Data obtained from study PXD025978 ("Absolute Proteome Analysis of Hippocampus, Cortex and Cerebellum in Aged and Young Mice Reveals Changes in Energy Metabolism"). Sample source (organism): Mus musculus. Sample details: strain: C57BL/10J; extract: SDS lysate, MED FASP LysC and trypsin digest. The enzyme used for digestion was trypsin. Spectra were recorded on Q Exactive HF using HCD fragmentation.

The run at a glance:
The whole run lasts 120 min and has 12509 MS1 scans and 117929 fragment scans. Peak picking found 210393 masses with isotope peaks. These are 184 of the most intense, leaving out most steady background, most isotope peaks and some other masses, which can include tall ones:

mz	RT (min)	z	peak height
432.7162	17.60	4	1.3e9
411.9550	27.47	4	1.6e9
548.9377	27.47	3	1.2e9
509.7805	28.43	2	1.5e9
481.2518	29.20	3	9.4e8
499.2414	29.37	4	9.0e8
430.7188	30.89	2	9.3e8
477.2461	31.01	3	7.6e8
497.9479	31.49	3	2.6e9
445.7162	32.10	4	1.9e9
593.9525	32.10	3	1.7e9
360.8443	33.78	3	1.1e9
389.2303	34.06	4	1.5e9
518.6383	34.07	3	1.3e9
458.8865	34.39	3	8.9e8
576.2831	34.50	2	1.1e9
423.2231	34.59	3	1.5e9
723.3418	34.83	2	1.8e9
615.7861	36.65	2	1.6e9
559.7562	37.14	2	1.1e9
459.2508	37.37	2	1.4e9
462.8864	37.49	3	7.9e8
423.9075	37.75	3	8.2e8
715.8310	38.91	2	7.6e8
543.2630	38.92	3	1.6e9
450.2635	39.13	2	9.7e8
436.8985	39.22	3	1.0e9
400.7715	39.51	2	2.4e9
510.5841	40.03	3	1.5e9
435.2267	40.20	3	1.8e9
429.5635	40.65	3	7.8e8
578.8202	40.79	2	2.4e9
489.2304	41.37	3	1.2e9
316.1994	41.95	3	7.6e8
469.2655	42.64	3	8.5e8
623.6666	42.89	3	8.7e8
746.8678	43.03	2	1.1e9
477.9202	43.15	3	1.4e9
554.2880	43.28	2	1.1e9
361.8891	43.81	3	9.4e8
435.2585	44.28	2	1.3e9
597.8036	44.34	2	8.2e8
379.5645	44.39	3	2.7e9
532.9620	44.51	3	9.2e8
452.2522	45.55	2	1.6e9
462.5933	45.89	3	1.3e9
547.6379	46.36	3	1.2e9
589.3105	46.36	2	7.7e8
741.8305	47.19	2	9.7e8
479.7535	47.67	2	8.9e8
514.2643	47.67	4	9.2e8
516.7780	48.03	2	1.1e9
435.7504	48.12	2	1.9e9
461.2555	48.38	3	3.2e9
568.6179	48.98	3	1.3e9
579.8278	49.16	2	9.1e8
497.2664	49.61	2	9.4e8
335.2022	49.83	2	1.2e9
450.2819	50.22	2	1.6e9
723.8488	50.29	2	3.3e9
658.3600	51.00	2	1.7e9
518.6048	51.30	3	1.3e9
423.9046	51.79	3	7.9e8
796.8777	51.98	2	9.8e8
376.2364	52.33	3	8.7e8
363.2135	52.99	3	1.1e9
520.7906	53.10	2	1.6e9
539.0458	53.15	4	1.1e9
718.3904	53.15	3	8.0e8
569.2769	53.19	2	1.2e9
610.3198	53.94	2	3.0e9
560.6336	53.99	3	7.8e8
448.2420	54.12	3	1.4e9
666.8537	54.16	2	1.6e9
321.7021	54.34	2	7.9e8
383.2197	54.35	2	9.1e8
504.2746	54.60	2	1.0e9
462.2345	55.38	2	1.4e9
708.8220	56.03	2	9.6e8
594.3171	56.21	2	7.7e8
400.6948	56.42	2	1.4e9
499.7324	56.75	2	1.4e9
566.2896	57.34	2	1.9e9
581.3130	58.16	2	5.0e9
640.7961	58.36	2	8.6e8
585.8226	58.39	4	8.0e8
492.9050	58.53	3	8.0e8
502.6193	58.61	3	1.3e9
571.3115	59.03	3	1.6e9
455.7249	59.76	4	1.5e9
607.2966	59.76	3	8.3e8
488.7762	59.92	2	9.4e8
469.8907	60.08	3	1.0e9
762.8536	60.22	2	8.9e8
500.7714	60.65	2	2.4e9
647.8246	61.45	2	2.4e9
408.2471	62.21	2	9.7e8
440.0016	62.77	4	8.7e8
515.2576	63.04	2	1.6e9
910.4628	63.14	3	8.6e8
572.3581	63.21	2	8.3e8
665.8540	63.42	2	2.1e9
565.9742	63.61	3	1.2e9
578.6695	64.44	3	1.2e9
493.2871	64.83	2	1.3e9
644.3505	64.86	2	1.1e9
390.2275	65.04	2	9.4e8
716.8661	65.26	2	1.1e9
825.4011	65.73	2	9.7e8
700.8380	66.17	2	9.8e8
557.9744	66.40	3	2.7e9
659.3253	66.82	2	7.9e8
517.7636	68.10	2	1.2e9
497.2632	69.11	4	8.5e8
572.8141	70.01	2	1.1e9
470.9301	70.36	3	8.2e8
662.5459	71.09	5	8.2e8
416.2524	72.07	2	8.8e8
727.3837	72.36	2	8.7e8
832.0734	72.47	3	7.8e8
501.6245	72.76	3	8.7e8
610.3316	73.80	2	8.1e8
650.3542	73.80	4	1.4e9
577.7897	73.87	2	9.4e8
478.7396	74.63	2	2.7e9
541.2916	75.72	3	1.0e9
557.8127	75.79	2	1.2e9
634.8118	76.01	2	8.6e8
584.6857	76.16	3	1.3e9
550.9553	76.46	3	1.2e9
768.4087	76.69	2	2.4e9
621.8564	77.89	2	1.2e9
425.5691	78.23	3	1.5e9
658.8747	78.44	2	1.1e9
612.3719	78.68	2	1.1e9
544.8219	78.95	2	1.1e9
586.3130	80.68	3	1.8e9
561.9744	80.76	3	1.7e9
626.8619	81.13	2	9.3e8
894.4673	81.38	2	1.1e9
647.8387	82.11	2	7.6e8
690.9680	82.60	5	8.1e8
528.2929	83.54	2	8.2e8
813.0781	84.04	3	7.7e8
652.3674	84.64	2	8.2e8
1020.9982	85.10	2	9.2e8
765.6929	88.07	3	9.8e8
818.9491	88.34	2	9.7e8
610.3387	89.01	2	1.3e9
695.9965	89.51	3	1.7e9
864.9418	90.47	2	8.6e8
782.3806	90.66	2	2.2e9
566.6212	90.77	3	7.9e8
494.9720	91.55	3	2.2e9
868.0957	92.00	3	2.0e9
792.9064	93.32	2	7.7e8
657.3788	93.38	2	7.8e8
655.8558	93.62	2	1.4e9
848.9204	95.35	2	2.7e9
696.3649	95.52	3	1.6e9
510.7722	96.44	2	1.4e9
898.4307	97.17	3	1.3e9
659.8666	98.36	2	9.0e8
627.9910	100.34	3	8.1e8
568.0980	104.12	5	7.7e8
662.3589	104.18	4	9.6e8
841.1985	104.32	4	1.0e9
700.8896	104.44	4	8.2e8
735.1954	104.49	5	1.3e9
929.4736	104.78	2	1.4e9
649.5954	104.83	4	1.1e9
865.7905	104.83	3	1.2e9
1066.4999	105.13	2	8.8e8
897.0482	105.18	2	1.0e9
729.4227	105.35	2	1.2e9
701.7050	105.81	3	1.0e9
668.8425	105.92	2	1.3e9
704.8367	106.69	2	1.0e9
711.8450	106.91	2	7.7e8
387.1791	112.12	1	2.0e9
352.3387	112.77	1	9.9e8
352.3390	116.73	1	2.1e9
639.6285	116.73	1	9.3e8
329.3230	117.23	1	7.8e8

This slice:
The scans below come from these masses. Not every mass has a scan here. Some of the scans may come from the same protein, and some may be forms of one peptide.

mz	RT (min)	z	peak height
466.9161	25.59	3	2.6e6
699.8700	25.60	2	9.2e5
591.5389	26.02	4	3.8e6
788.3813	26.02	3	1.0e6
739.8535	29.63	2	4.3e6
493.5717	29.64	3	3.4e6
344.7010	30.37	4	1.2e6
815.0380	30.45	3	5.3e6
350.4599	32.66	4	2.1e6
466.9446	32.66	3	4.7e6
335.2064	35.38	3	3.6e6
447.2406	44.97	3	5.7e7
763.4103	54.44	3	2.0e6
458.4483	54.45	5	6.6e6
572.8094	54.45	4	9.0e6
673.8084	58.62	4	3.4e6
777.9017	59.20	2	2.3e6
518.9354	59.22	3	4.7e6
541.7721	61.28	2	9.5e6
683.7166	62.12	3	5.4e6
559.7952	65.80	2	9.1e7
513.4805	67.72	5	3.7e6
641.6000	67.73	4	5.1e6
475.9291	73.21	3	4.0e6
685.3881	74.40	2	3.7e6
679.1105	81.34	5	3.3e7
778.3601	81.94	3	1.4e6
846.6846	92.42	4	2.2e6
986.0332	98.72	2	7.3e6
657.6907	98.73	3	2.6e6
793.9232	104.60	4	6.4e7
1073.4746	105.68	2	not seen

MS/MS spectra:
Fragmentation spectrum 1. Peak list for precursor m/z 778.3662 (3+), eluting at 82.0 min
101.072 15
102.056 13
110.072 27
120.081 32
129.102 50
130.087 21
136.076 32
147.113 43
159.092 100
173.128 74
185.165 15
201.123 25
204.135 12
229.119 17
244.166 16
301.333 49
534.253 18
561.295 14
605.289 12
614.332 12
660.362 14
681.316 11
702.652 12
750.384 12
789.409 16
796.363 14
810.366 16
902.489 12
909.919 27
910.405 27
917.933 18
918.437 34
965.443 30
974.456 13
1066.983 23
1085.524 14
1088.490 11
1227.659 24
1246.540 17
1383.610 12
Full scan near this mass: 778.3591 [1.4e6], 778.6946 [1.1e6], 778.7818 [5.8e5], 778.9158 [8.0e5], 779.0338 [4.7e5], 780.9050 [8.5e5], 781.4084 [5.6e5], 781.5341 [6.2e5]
Peak labels:
mz,ion
147.113,y1
204.135,y2
681.316,y6
810.366,y7
1088.490,y9
1246.540,y11
1383.610,y12
796.363,y14++
909.919,y16++
1066.983,y18++
201.123,b2
129.102,y1-H2O
130.087,y1-NH3
965.443,y17-NH3++
173.128,a2
101.072,imm(Q)
102.056,imm(E)
110.072,imm(H)
120.081,imm(F)
159.092,imm(W)
Candidate sequences:
1. SLWQNIAHHGTFMEEFNSGK | 99%

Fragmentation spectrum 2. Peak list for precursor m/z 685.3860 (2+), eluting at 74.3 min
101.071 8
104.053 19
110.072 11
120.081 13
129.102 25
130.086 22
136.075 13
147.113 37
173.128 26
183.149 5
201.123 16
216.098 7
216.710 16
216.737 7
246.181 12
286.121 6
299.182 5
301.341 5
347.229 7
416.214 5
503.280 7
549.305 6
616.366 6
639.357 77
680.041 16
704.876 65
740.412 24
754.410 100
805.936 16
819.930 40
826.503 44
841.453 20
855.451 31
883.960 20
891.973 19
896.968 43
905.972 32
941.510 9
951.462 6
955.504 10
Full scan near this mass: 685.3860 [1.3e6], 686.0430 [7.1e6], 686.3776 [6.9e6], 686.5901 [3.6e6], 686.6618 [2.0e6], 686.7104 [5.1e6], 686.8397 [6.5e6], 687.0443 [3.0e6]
Peak labels:
mz,ion
147.113,y1
503.280,y4
616.366,y5
826.503,y7
201.123,b2
416.214,b4
754.410,b7
129.102,y1-H2O
130.086,y1-NH3
173.128,a2
101.071,imm(Q)
Candidate sequences:
1. SLNTQPILNLEK | 99%

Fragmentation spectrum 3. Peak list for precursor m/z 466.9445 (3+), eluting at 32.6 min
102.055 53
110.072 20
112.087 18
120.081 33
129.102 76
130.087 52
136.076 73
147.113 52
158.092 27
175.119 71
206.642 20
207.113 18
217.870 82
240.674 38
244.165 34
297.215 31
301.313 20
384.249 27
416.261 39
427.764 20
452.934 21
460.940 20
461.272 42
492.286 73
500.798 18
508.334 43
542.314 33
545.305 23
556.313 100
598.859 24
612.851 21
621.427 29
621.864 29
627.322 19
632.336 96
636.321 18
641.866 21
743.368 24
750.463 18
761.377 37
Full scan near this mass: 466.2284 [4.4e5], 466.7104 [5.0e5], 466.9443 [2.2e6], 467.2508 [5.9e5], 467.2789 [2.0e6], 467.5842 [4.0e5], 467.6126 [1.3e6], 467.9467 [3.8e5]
Peak labels:
mz,ion
175.119,y1
416.261,y3
545.305,y4
632.336,y5
761.377,y6
206.642,b3++
384.249,b6++
427.764,b7++
492.286,b8++
556.313,b9++
612.851,b10++
158.092,y1-NH3
743.368,y6-H2O
641.866,y10-NH3++
120.081,b2-NH3++
508.334,b4-NH3
750.463,b6-NH3
460.940,precursor-H2O+++
461.272,precursor-NH3+++
102.055,imm(E)
112.087,imm(R-NH3)
Candidate sequences:
1. VRRLLESEQLR | 99%

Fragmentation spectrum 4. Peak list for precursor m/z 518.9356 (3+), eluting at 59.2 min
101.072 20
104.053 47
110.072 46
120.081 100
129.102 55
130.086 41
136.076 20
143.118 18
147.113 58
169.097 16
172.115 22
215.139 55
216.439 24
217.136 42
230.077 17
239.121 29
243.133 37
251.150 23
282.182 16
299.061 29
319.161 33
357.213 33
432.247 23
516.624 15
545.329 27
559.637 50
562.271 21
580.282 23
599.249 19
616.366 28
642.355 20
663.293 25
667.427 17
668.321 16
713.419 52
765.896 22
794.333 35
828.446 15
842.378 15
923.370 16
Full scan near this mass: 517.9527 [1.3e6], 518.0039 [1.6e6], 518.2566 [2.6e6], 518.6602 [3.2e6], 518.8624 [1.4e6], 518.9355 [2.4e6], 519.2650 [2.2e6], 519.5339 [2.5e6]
Peak labels:
mz,ion
147.113,y1
319.161,y3
432.247,y4
545.329,y5
616.366,y6
713.419,y7
357.213,y7++
828.446,y8
251.150,b2
580.282,b5
842.378,b7
129.102,y1-H2O
130.086,y1-NH3
169.097,PA internal
282.182,PAL internal
110.072,imm(H)
120.081,imm(F)
Candidate sequences:
1. IHNNTFDPALIGDK | 99%

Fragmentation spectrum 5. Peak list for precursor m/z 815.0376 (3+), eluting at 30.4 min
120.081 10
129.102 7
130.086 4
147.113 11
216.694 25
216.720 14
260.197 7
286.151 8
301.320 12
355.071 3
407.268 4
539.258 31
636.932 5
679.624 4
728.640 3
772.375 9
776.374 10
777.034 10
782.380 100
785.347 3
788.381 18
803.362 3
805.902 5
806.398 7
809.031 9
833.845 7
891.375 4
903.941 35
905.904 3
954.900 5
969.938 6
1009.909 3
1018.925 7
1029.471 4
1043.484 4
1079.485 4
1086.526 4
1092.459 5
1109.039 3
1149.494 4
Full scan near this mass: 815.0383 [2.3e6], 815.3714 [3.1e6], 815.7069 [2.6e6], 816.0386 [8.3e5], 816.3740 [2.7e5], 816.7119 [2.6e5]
Peak labels:
mz,ion
147.113,y1
260.197,y2
407.268,y3
903.941,y16++
1079.485,y19++
286.151,b2
833.845,b15++
954.900,b17++
1018.925,b18++
1092.459,b19++
129.102,y1-H2O
130.086,y1-NH3
539.258,b5-H3PO4
905.904,b17-H3PO4++
969.938,b18-H3PO4++
782.380,precursor-H3PO4+++
809.031,precursor-H2O+++
120.081,imm(F)
Candidate sequences:
1. REPSS[+79.9663]PQGRSSNSSENQQFLK | 80%
2. REPS[+79.9663]SPQGRSSNSSENQQFLK | 5%

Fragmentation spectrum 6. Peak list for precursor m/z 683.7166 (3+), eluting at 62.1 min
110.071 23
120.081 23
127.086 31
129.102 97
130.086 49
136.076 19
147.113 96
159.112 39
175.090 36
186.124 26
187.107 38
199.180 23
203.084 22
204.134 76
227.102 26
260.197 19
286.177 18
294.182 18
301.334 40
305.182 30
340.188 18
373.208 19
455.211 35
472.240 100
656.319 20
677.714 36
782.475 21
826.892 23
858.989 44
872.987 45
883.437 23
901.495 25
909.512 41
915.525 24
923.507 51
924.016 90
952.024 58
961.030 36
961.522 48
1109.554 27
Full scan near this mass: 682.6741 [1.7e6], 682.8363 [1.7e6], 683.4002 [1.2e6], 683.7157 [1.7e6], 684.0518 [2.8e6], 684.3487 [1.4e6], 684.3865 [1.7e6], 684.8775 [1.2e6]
Peak labels:
mz,ion
147.113,y1
204.134,y2
305.182,y3
203.084,b2
872.987,b17++
923.507,b18++
952.024,b19++
129.102,y1-H2O
130.086,y1-NH3
186.124,y2-H2O
187.107,y2-NH3
915.525,y18-NH3++
175.090,a2
677.714,precursor-H2O+++
924.016,b18++ M+1
Candidate sequences:
1. AMAQLRVPQLGPRAPSATGK | 60%

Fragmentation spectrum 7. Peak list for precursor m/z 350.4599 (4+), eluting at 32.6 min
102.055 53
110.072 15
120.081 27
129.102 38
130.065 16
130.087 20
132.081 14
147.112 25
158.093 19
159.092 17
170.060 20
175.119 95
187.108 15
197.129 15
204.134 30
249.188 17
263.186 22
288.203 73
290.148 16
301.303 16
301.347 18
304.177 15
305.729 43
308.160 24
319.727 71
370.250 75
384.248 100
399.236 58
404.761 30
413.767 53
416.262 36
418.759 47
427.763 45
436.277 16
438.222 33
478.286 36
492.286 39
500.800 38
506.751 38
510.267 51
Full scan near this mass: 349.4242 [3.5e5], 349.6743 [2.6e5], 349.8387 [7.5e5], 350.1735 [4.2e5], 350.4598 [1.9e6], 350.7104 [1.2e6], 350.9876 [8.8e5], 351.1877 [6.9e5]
The same neutral mass as scan 3, at another charge and at about the same time. Shared peaks include that scan's b6++, b7++, b8++, y1 and y3.
Peak labels:
mz,ion
175.119,y1
288.203,y2
416.262,y3
263.186,b4++
319.727,b5++
384.248,b6++
427.763,b7++
492.286,b8++
158.093,y1-NH3
399.236,y3-NH3
308.160,y5-NH3++
418.759,b7-H2O++
102.055,imm(E)
Candidate sequences:
1. VRRLLESEQLR | 99%

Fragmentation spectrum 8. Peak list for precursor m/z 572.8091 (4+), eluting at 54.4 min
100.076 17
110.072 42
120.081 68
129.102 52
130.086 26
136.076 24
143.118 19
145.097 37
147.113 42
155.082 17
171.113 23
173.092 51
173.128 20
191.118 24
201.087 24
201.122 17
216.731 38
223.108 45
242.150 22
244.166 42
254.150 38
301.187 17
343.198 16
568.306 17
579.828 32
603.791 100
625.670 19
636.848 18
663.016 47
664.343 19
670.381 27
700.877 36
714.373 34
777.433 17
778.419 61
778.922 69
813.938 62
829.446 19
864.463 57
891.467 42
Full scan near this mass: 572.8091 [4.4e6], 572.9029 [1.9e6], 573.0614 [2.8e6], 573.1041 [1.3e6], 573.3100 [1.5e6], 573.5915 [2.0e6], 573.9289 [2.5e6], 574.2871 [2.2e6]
Peak labels:
mz,ion
147.113,y1
244.166,y2
670.381,y12++
778.419,y14++
813.938,y15++
864.463,y16++
625.670,y17+++
173.092,b2
343.198,b4
129.102,y1-H2O
130.086,y1-NH3
155.082,b2-H2O
254.150,b3-H2O
145.097,a2
568.306,precursor-H2O++++
143.118,VA-CO internal
171.113,VA internal
173.128,TV-CO internal
201.122,TV internal
242.150,VAA internal
110.072,imm(H)
120.081,imm(F)
778.922,y14++ M+1
Candidate sequences:
1. ATVAAFTASEGHAHPRVVELPK | 90%

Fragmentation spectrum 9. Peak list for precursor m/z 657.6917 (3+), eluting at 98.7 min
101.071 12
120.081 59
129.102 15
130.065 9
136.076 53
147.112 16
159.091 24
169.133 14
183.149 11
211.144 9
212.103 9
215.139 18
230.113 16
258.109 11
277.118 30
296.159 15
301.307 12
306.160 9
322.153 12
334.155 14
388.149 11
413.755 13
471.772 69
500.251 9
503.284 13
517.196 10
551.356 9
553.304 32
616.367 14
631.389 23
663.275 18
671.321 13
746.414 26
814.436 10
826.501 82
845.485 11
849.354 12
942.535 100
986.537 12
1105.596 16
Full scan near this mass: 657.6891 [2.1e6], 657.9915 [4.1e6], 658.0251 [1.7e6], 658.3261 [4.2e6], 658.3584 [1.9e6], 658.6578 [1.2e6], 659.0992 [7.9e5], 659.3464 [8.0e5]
Compared with scan 2, this peptide measures about 601.30 Da heavier. Recurring here: that scan's y1, y4, y5 and y7.
Peak labels:
mz,ion
147.112,y1
503.284,y4
616.367,y5
826.501,y7
413.755,y7++
129.102,y1-H2O
296.159,b3-NH3
671.321,b7-H2O
101.071,a1
551.356,PILNL internal
Candidate sequences:
1. QALASMSLNTQPILNLEK | 60%
Probably co-isolated: QEFEFWYPVDLRASGK (3+, m/z 657.99): b2 258.109, y6 631.389, y7 746.414, y8 845.485, y9 942.535, y10 1105.596

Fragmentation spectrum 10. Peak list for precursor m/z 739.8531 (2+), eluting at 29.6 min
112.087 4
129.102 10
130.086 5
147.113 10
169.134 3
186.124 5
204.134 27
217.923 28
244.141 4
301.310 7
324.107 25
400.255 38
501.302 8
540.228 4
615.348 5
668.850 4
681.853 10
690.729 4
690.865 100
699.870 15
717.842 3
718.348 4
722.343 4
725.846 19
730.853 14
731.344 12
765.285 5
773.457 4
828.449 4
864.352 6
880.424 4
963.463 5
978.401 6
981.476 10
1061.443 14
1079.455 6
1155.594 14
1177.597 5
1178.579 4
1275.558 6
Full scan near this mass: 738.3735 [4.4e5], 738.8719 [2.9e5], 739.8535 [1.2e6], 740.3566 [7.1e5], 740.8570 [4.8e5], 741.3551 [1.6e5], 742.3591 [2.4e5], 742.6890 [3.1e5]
Peak labels:
mz,ion
147.113,y1
204.134,y2
400.255,y4
501.302,y5
615.348,y6
828.449,y8
1155.594,y11
324.107,b2
765.285,b6
864.352,b7
978.401,b8
1079.455,b9
540.228,b9++
1275.558,b11
129.102,y1-H2O
130.086,y1-NH3
186.124,y2-H2O
880.424,b8-H3PO4
981.476,b9-H3PO4
1061.443,b9-H2O
1177.597,b11-H3PO4
690.865,precursor-H3PO4++
730.853,precursor-H2O++
731.344,precursor-NH3++
112.087,imm(R-NH3)
Candidate sequences:
1. RS[+79.9663]PTENVNTPVGK | 90%
2. RSPT[+79.9663]ENVNTPVGK | 5%

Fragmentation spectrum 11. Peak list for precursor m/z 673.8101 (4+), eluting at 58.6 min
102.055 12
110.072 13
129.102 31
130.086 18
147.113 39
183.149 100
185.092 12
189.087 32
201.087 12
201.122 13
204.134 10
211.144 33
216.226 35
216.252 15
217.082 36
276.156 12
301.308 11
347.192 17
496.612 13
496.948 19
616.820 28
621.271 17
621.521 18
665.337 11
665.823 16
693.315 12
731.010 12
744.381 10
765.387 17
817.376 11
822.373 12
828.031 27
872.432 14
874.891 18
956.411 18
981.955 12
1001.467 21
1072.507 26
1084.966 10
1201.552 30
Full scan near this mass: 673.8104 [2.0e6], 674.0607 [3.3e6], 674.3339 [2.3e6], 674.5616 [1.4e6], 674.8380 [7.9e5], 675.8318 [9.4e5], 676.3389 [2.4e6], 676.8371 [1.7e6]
Peak labels: no ion series assigned
Candidate sequences: unidentified

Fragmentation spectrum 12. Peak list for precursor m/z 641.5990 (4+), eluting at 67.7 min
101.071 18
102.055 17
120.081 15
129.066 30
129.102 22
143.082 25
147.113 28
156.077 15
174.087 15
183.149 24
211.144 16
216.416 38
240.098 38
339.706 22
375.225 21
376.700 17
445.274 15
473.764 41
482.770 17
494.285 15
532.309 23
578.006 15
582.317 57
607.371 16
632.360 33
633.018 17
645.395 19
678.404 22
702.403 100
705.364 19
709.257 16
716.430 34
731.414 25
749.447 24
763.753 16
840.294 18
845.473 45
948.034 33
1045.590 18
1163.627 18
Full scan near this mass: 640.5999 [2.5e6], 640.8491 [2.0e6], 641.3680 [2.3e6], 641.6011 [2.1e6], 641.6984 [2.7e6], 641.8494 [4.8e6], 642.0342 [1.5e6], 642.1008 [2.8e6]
Peak labels:
mz,ion
147.113,y1
1163.627,y12
582.317,y12++
578.006,y17+++
948.034,y18++
632.360,y18+++
702.403,y20+++
731.414,y21+++
129.102,y1-H2O
240.098,b2-H2O
102.055,a1
101.071,imm(Q)
Candidate sequences:
1. EQNSPIYISRVIPGGVADRHGGLK | 90%

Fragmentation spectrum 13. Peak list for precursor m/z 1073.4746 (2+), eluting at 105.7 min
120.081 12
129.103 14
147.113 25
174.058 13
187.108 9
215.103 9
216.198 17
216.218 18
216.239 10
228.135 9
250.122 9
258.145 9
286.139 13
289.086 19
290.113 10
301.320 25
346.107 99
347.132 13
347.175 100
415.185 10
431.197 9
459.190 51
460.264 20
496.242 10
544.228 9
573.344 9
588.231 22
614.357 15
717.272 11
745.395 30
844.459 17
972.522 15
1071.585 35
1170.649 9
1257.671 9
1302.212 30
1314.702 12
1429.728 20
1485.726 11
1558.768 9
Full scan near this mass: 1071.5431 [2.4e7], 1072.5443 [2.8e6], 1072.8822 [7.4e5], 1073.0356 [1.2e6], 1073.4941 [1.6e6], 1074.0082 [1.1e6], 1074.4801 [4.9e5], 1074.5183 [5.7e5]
Peak labels:
mz,ion
147.113,y1
129.103,y1-H2O
120.081,imm(F)
Candidate sequences:
1. GSMWDQLEDAAMETFSLSK | 60%

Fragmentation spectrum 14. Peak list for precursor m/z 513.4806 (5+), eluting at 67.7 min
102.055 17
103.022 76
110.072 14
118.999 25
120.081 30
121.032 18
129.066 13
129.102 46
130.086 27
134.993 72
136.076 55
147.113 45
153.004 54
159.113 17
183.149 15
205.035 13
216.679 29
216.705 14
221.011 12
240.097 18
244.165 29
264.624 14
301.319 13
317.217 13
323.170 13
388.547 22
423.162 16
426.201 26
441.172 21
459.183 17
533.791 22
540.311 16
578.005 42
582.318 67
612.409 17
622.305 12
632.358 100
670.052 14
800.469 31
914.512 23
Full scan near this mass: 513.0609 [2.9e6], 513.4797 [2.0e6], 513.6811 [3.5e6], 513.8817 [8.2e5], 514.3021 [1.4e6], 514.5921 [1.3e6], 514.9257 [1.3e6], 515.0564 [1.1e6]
Same neutral mass as scan 12, at another charge and at about the same time. Shared peaks include scan 12's y1, y12++, y17+++ and y18+++.
Peak labels:
mz,ion
147.113,y1
317.217,y3
159.113,y3++
533.791,y11++
582.318,y12++
388.547,y12+++
540.311,y16+++
578.005,y17+++
632.358,y18+++
670.052,y19+++
459.183,b4
129.102,y1-H2O
130.086,y1-NH3
240.097,b2-H2O
441.172,b4-H2O
102.055,a1
110.072,imm(H)
136.076,imm(Y)
Candidate sequences:
1. EQNSPIYISRVIPGGVADRHGGLK | 90%

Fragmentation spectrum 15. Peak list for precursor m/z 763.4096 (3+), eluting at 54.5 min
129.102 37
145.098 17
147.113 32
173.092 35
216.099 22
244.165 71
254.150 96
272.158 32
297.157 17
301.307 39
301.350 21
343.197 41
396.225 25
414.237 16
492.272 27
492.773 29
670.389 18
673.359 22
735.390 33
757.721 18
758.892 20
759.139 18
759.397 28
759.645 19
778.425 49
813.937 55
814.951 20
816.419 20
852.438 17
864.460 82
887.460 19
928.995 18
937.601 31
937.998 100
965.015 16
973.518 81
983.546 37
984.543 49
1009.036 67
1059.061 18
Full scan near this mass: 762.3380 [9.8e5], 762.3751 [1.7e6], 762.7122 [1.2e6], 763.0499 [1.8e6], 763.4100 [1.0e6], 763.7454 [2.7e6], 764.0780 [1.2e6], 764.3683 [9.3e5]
Same neutral mass as scan 8, in a different charge state and at about the same time. The peaks in common include that scan's b2, b4, y1, y2, y12++, y14++, y15++ and y16++.
Peak labels:
mz,ion
147.113,y1
244.165,y2
937.601,y8
670.389,y12++
778.425,y14++
813.937,y15++
864.460,y16++
937.998,y17++
973.518,y18++
1009.036,y19++
173.092,b2
272.158,b3
343.197,b4
414.237,b5
852.438,b17++
129.102,y1-H2O
928.995,y17-H2O++
965.015,y18-NH3++
254.150,b3-H2O
396.225,b5-H2O
145.098,a2
757.721,precursor-NH3+++
Candidate sequences:
1. ATVAAFTASEGHAHPRVVELPK | 99%

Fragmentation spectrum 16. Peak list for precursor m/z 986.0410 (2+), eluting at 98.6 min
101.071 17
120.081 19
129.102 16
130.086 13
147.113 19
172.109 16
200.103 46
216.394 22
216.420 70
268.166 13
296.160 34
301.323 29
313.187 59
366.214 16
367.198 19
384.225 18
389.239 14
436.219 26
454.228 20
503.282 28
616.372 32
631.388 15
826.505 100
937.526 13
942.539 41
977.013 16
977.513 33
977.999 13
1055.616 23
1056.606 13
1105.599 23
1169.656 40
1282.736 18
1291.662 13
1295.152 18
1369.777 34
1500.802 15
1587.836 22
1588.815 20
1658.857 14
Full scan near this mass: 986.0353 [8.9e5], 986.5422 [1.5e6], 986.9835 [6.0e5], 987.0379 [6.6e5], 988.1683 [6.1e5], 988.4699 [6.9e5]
Compared with scan 2, the neutral mass is about 601.31 Da heavier. Recurring here: scan 2's y1, y4, y5 and y7.
Peak labels:
mz,ion
147.113,y1
389.239,y3
503.282,y4
616.372,y5
826.505,y7
1055.616,y9
1169.656,y10
1282.736,y11
1369.777,y12
1500.802,y13
1587.836,y14
1658.857,y15
200.103,b2
313.187,b3
384.225,b4
129.102,y1-H2O
130.086,y1-NH3
937.526,y8-NH3
296.160,b3-NH3
366.214,b4-H2O
367.198,b4-NH3
454.228,b5-NH3
101.071,a1
172.109,a2
977.013,precursor-H2O++
977.513,precursor-NH3++
Candidate sequences:
1. QALASMSLNTQPILNLEK | 90%

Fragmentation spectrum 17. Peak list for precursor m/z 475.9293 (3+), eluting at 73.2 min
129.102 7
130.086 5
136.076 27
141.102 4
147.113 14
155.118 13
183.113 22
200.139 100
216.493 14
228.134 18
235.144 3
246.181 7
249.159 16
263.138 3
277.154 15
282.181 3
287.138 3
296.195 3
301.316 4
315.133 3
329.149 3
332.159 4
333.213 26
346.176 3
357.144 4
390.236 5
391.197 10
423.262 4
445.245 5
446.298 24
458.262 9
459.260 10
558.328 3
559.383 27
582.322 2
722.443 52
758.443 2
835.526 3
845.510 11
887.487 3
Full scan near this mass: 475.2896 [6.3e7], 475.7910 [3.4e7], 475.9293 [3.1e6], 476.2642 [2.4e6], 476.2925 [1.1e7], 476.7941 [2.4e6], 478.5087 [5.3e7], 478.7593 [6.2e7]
Peak labels:
mz,ion
147.113,y1
758.443,y7
887.487,y8
582.322,y10++
263.138,b2
129.102,y1-H2O
130.086,y1-NH3
235.144,a2
136.076,imm(Y)
Candidate sequences:
1. VYLYEGLLGRDK | 90%
Probably co-isolated: NLYIISVK (2+, m/z 475.29): b2 228.134, y2 246.181, y3 333.213, b3 391.197, y4 446.298, y5 559.383, y6 722.443, y7 835.526

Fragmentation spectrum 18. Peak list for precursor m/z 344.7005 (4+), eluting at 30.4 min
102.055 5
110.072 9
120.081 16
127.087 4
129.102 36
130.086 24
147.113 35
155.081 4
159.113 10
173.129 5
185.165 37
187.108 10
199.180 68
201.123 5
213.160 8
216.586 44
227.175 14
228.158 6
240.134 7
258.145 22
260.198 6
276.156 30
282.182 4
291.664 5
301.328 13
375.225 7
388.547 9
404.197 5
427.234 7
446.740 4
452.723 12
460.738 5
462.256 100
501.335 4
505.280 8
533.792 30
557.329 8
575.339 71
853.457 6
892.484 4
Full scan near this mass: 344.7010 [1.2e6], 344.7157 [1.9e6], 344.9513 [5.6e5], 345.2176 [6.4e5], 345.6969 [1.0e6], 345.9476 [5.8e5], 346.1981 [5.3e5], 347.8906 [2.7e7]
Relative to scan 14, this peptide measures about 1187.59 Da lighter. Shared peaks include that scan's y1, y3++, y11++ and y12+++.
Peak labels:
mz,ion
147.113,y1
260.198,y2
159.113,y3++
853.457,y8
427.234,y8++
505.280,y10++
533.792,y11++
388.547,y12+++
291.664,y12++++
213.160,b2
129.102,y1-H2O
130.086,y1-NH3
185.165,a2
110.072,imm(H)
Candidate sequences:
1. VIPGGVADRHGGLK | 99%

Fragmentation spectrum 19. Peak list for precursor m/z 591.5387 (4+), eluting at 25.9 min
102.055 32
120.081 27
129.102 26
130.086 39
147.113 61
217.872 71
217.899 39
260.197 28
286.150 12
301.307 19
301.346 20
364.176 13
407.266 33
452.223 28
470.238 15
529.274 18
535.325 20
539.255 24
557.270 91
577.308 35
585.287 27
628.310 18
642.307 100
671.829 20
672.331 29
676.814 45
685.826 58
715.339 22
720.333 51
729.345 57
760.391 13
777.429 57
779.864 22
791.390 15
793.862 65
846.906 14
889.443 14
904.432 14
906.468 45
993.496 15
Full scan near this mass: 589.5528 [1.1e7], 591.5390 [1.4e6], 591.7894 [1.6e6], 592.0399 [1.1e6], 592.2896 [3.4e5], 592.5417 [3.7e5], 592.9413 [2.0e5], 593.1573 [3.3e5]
Peak labels:
mz,ion
147.113,y1
260.197,y2
407.266,y3
535.325,y4
777.429,y6
906.468,y7
993.496,y8
791.390,y14++
286.150,b2
470.238,b4
557.270,b5
585.287,b11++
642.307,b12++
685.826,b13++
729.345,b14++
793.862,b15++
129.102,y1-H2O
130.086,y1-NH3
760.391,y6-NH3
889.443,y7-NH3
846.906,y15-NH3++
452.223,b4-H2O
539.255,b5-H2O
676.814,b13-H2O++
720.333,b14-H2O++
529.274,a5
102.055,imm(E)
120.081,imm(F)
Candidate sequences:
1. REPSSPQGRSSNSSENQQFLK | 99%

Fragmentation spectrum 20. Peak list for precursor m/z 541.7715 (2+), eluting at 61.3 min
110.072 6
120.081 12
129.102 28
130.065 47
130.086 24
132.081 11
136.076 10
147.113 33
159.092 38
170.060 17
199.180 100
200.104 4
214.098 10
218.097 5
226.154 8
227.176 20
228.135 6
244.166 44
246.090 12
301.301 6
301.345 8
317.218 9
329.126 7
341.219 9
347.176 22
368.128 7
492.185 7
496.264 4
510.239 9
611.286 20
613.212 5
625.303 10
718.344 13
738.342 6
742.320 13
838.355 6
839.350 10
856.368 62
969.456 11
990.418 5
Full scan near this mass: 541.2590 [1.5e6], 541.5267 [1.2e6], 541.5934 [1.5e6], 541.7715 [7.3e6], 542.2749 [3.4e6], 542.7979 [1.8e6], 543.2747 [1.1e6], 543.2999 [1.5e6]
Peak labels:
mz,ion
147.113,y1
244.166,y2
347.176,y3
510.239,y4
611.286,y5
742.320,y6
856.368,y7
969.456,y8
227.176,b2
341.219,b3
129.102,y1-H2O
130.086,y1-NH3
226.154,y2-H2O
838.355,y7-H2O
839.350,y7-NH3
199.180,a2
218.097,NM-CO internal
228.135,IN internal
246.090,NM internal
368.128,TYC internal
136.076,imm(Y)
Candidate sequences:
1. LINMTYCPK | 99%

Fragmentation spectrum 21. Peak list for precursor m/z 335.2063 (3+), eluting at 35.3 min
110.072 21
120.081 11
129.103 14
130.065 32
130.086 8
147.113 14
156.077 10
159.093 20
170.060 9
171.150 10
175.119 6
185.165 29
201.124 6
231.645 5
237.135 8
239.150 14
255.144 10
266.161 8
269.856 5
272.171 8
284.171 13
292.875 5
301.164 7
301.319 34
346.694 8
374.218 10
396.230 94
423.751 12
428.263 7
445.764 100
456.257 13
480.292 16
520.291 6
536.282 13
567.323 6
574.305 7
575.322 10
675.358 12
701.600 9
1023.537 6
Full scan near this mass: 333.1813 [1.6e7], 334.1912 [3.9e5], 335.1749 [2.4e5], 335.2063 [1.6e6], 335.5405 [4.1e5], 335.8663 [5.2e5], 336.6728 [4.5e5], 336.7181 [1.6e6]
Peak labels:
mz,ion
175.119,y1
272.171,y2
536.282,y4
346.694,y5++
396.230,y6++
445.764,y7++
255.144,y2-NH3
675.358,y5-NH3
185.165,a2
520.291,VRYT internal
Candidate sequences:
1. LVVRYTPR | 99%

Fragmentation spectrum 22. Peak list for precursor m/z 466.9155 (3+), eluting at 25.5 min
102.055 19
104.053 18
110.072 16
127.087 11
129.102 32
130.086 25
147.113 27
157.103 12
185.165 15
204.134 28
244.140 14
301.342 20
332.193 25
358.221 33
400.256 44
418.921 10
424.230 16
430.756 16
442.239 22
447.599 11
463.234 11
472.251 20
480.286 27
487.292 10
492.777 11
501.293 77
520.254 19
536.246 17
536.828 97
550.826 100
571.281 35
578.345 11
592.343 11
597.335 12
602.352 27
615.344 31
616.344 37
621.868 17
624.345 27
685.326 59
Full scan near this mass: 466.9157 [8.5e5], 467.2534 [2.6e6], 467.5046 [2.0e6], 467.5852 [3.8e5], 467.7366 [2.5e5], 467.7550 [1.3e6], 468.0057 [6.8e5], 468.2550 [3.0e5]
Against scan 10, this peptide measures about 79.97 Da lighter. The peaks in common include scan 10's y1, y2, y4 and y6. Moved by the same mass: that scan's b2 to 244.140, b6 to 685.326.
Peak labels:
mz,ion
147.113,y1
204.134,y2
400.256,y4
615.344,y6
244.140,b2
442.239,b4
571.281,b5
685.326,b6
129.102,y1-H2O
130.086,y1-NH3
597.335,y6-H2O
424.230,b4-H2O
102.055,imm(E)
Candidate sequences:
1. RSPTENVNTPVGK | 99%

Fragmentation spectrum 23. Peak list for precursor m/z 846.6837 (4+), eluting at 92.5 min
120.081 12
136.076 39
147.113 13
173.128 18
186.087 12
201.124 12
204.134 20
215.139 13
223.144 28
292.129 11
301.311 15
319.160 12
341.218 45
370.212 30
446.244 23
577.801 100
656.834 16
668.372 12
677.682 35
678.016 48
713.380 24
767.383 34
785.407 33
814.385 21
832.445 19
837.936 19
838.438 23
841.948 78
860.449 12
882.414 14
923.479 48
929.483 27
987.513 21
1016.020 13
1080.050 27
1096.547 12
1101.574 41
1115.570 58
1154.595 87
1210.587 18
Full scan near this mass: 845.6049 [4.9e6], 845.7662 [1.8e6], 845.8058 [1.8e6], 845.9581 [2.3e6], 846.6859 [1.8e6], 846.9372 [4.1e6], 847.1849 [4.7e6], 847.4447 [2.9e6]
Peak labels:
mz,ion
147.113,y1
341.218,y3
668.372,y7
929.483,y10
1154.595,y13
577.801,y13++
656.834,b11++
713.380,b12++
785.407,b14++
841.948,b15++
923.479,b16++
987.513,b17++
1016.020,b18++
677.682,b18+++
1080.050,b20++
1115.570,b21++
173.128,IS-CO internal
186.087,QG internal
201.124,IS internal
292.129,YQ internal
120.081,imm(F)
136.076,imm(Y)
678.016,b18+++ M+1
Candidate sequences:
1. REELERVCSPIISGLYQGAGAPGAGGFGAQAPPK | 90%

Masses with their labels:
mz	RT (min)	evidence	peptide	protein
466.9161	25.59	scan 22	RSPTENVNTPVGK	Madd
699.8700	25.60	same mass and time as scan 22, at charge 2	RSPTENVNTPVGK	Madd
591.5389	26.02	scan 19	REPSSPQGRSSNSSENQQFLK	Madd
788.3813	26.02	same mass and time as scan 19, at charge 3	REPSSPQGRSSNSSENQQFLK	Madd
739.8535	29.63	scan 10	RS[+79.9663]PTENVNTPVGK (site uncertain)	Madd
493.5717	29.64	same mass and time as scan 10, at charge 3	RS[+79.9663]PTENVNTPVGK (site uncertain)	Madd
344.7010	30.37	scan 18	VIPGGVADRHGGLK	Lin7b
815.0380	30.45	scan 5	REPSS[+79.9663]PQGRSSNSSENQQFLK (site uncertain)	Madd
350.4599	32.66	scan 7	VRRLLESEQLR	Madd
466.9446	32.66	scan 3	VRRLLESEQLR	Madd
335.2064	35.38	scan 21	LVVRYTPR	Lin7b
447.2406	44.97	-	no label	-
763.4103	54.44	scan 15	ATVAAFTASEGHAHPRVVELPK	Lin7b
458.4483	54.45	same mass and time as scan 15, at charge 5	ATVAAFTASEGHAHPRVVELPK	Lin7b
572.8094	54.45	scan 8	ATVAAFTASEGHAHPRVVELPK	Lin7b
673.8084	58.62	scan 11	no label	-
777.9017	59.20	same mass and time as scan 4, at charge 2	IHNNTFDPALIGDK	Madd
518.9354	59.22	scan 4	IHNNTFDPALIGDK	Madd
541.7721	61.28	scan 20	LINMTYCPK	Madd
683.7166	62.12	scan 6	AMAQLRVPQLGPRAPSATGK (uncertain)	Madd, if the peptide is right
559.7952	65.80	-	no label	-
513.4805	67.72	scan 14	EQNSPIYISRVIPGGVADRHGGLK	Lin7b
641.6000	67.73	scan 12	EQNSPIYISRVIPGGVADRHGGLK	Lin7b
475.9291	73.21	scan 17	VYLYEGLLGRDK	Madd
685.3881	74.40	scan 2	SLNTQPILNLEK	Madd
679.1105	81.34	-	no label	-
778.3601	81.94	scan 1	SLWQNIAHHGTFMEEFNSGK	Ube4b
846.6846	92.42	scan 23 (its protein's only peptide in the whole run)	REELERVCSPIISGLYQGAGAPGAGGFGAQAPPK	Hspa1b (rests on one peptide)
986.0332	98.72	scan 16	QALASMSLNTQPILNLEK	Madd
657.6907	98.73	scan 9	QALASMSLNTQPILNLEK (uncertain)	Madd, if the peptide is right
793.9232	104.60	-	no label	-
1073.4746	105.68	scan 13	GSMWDQLEDAAMETFSLSK (uncertain)	Madd, if the peptide is right

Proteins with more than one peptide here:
- Scans 2, 3, 4, 5, 7, 10, 16, 17, 19, 20 and 22: 8 peptides of MAP kinase-activating death domain protein (Madd, Q80U28). These scans cover residues 429-446, 565-578, 925-945, 965-975, 1057-1069, 1278-1289 and 1479-1487 of its 1577 residues. Scans 6, 9 and 13 may belong here too.
- Scans 8, 12, 14, 15, 18 and 21: 4 peptides of Protein lin-7 homolog B (Lin7b, O88951). These scans cover residues 77-98, 112-135 and 169-176 of its 207 residues.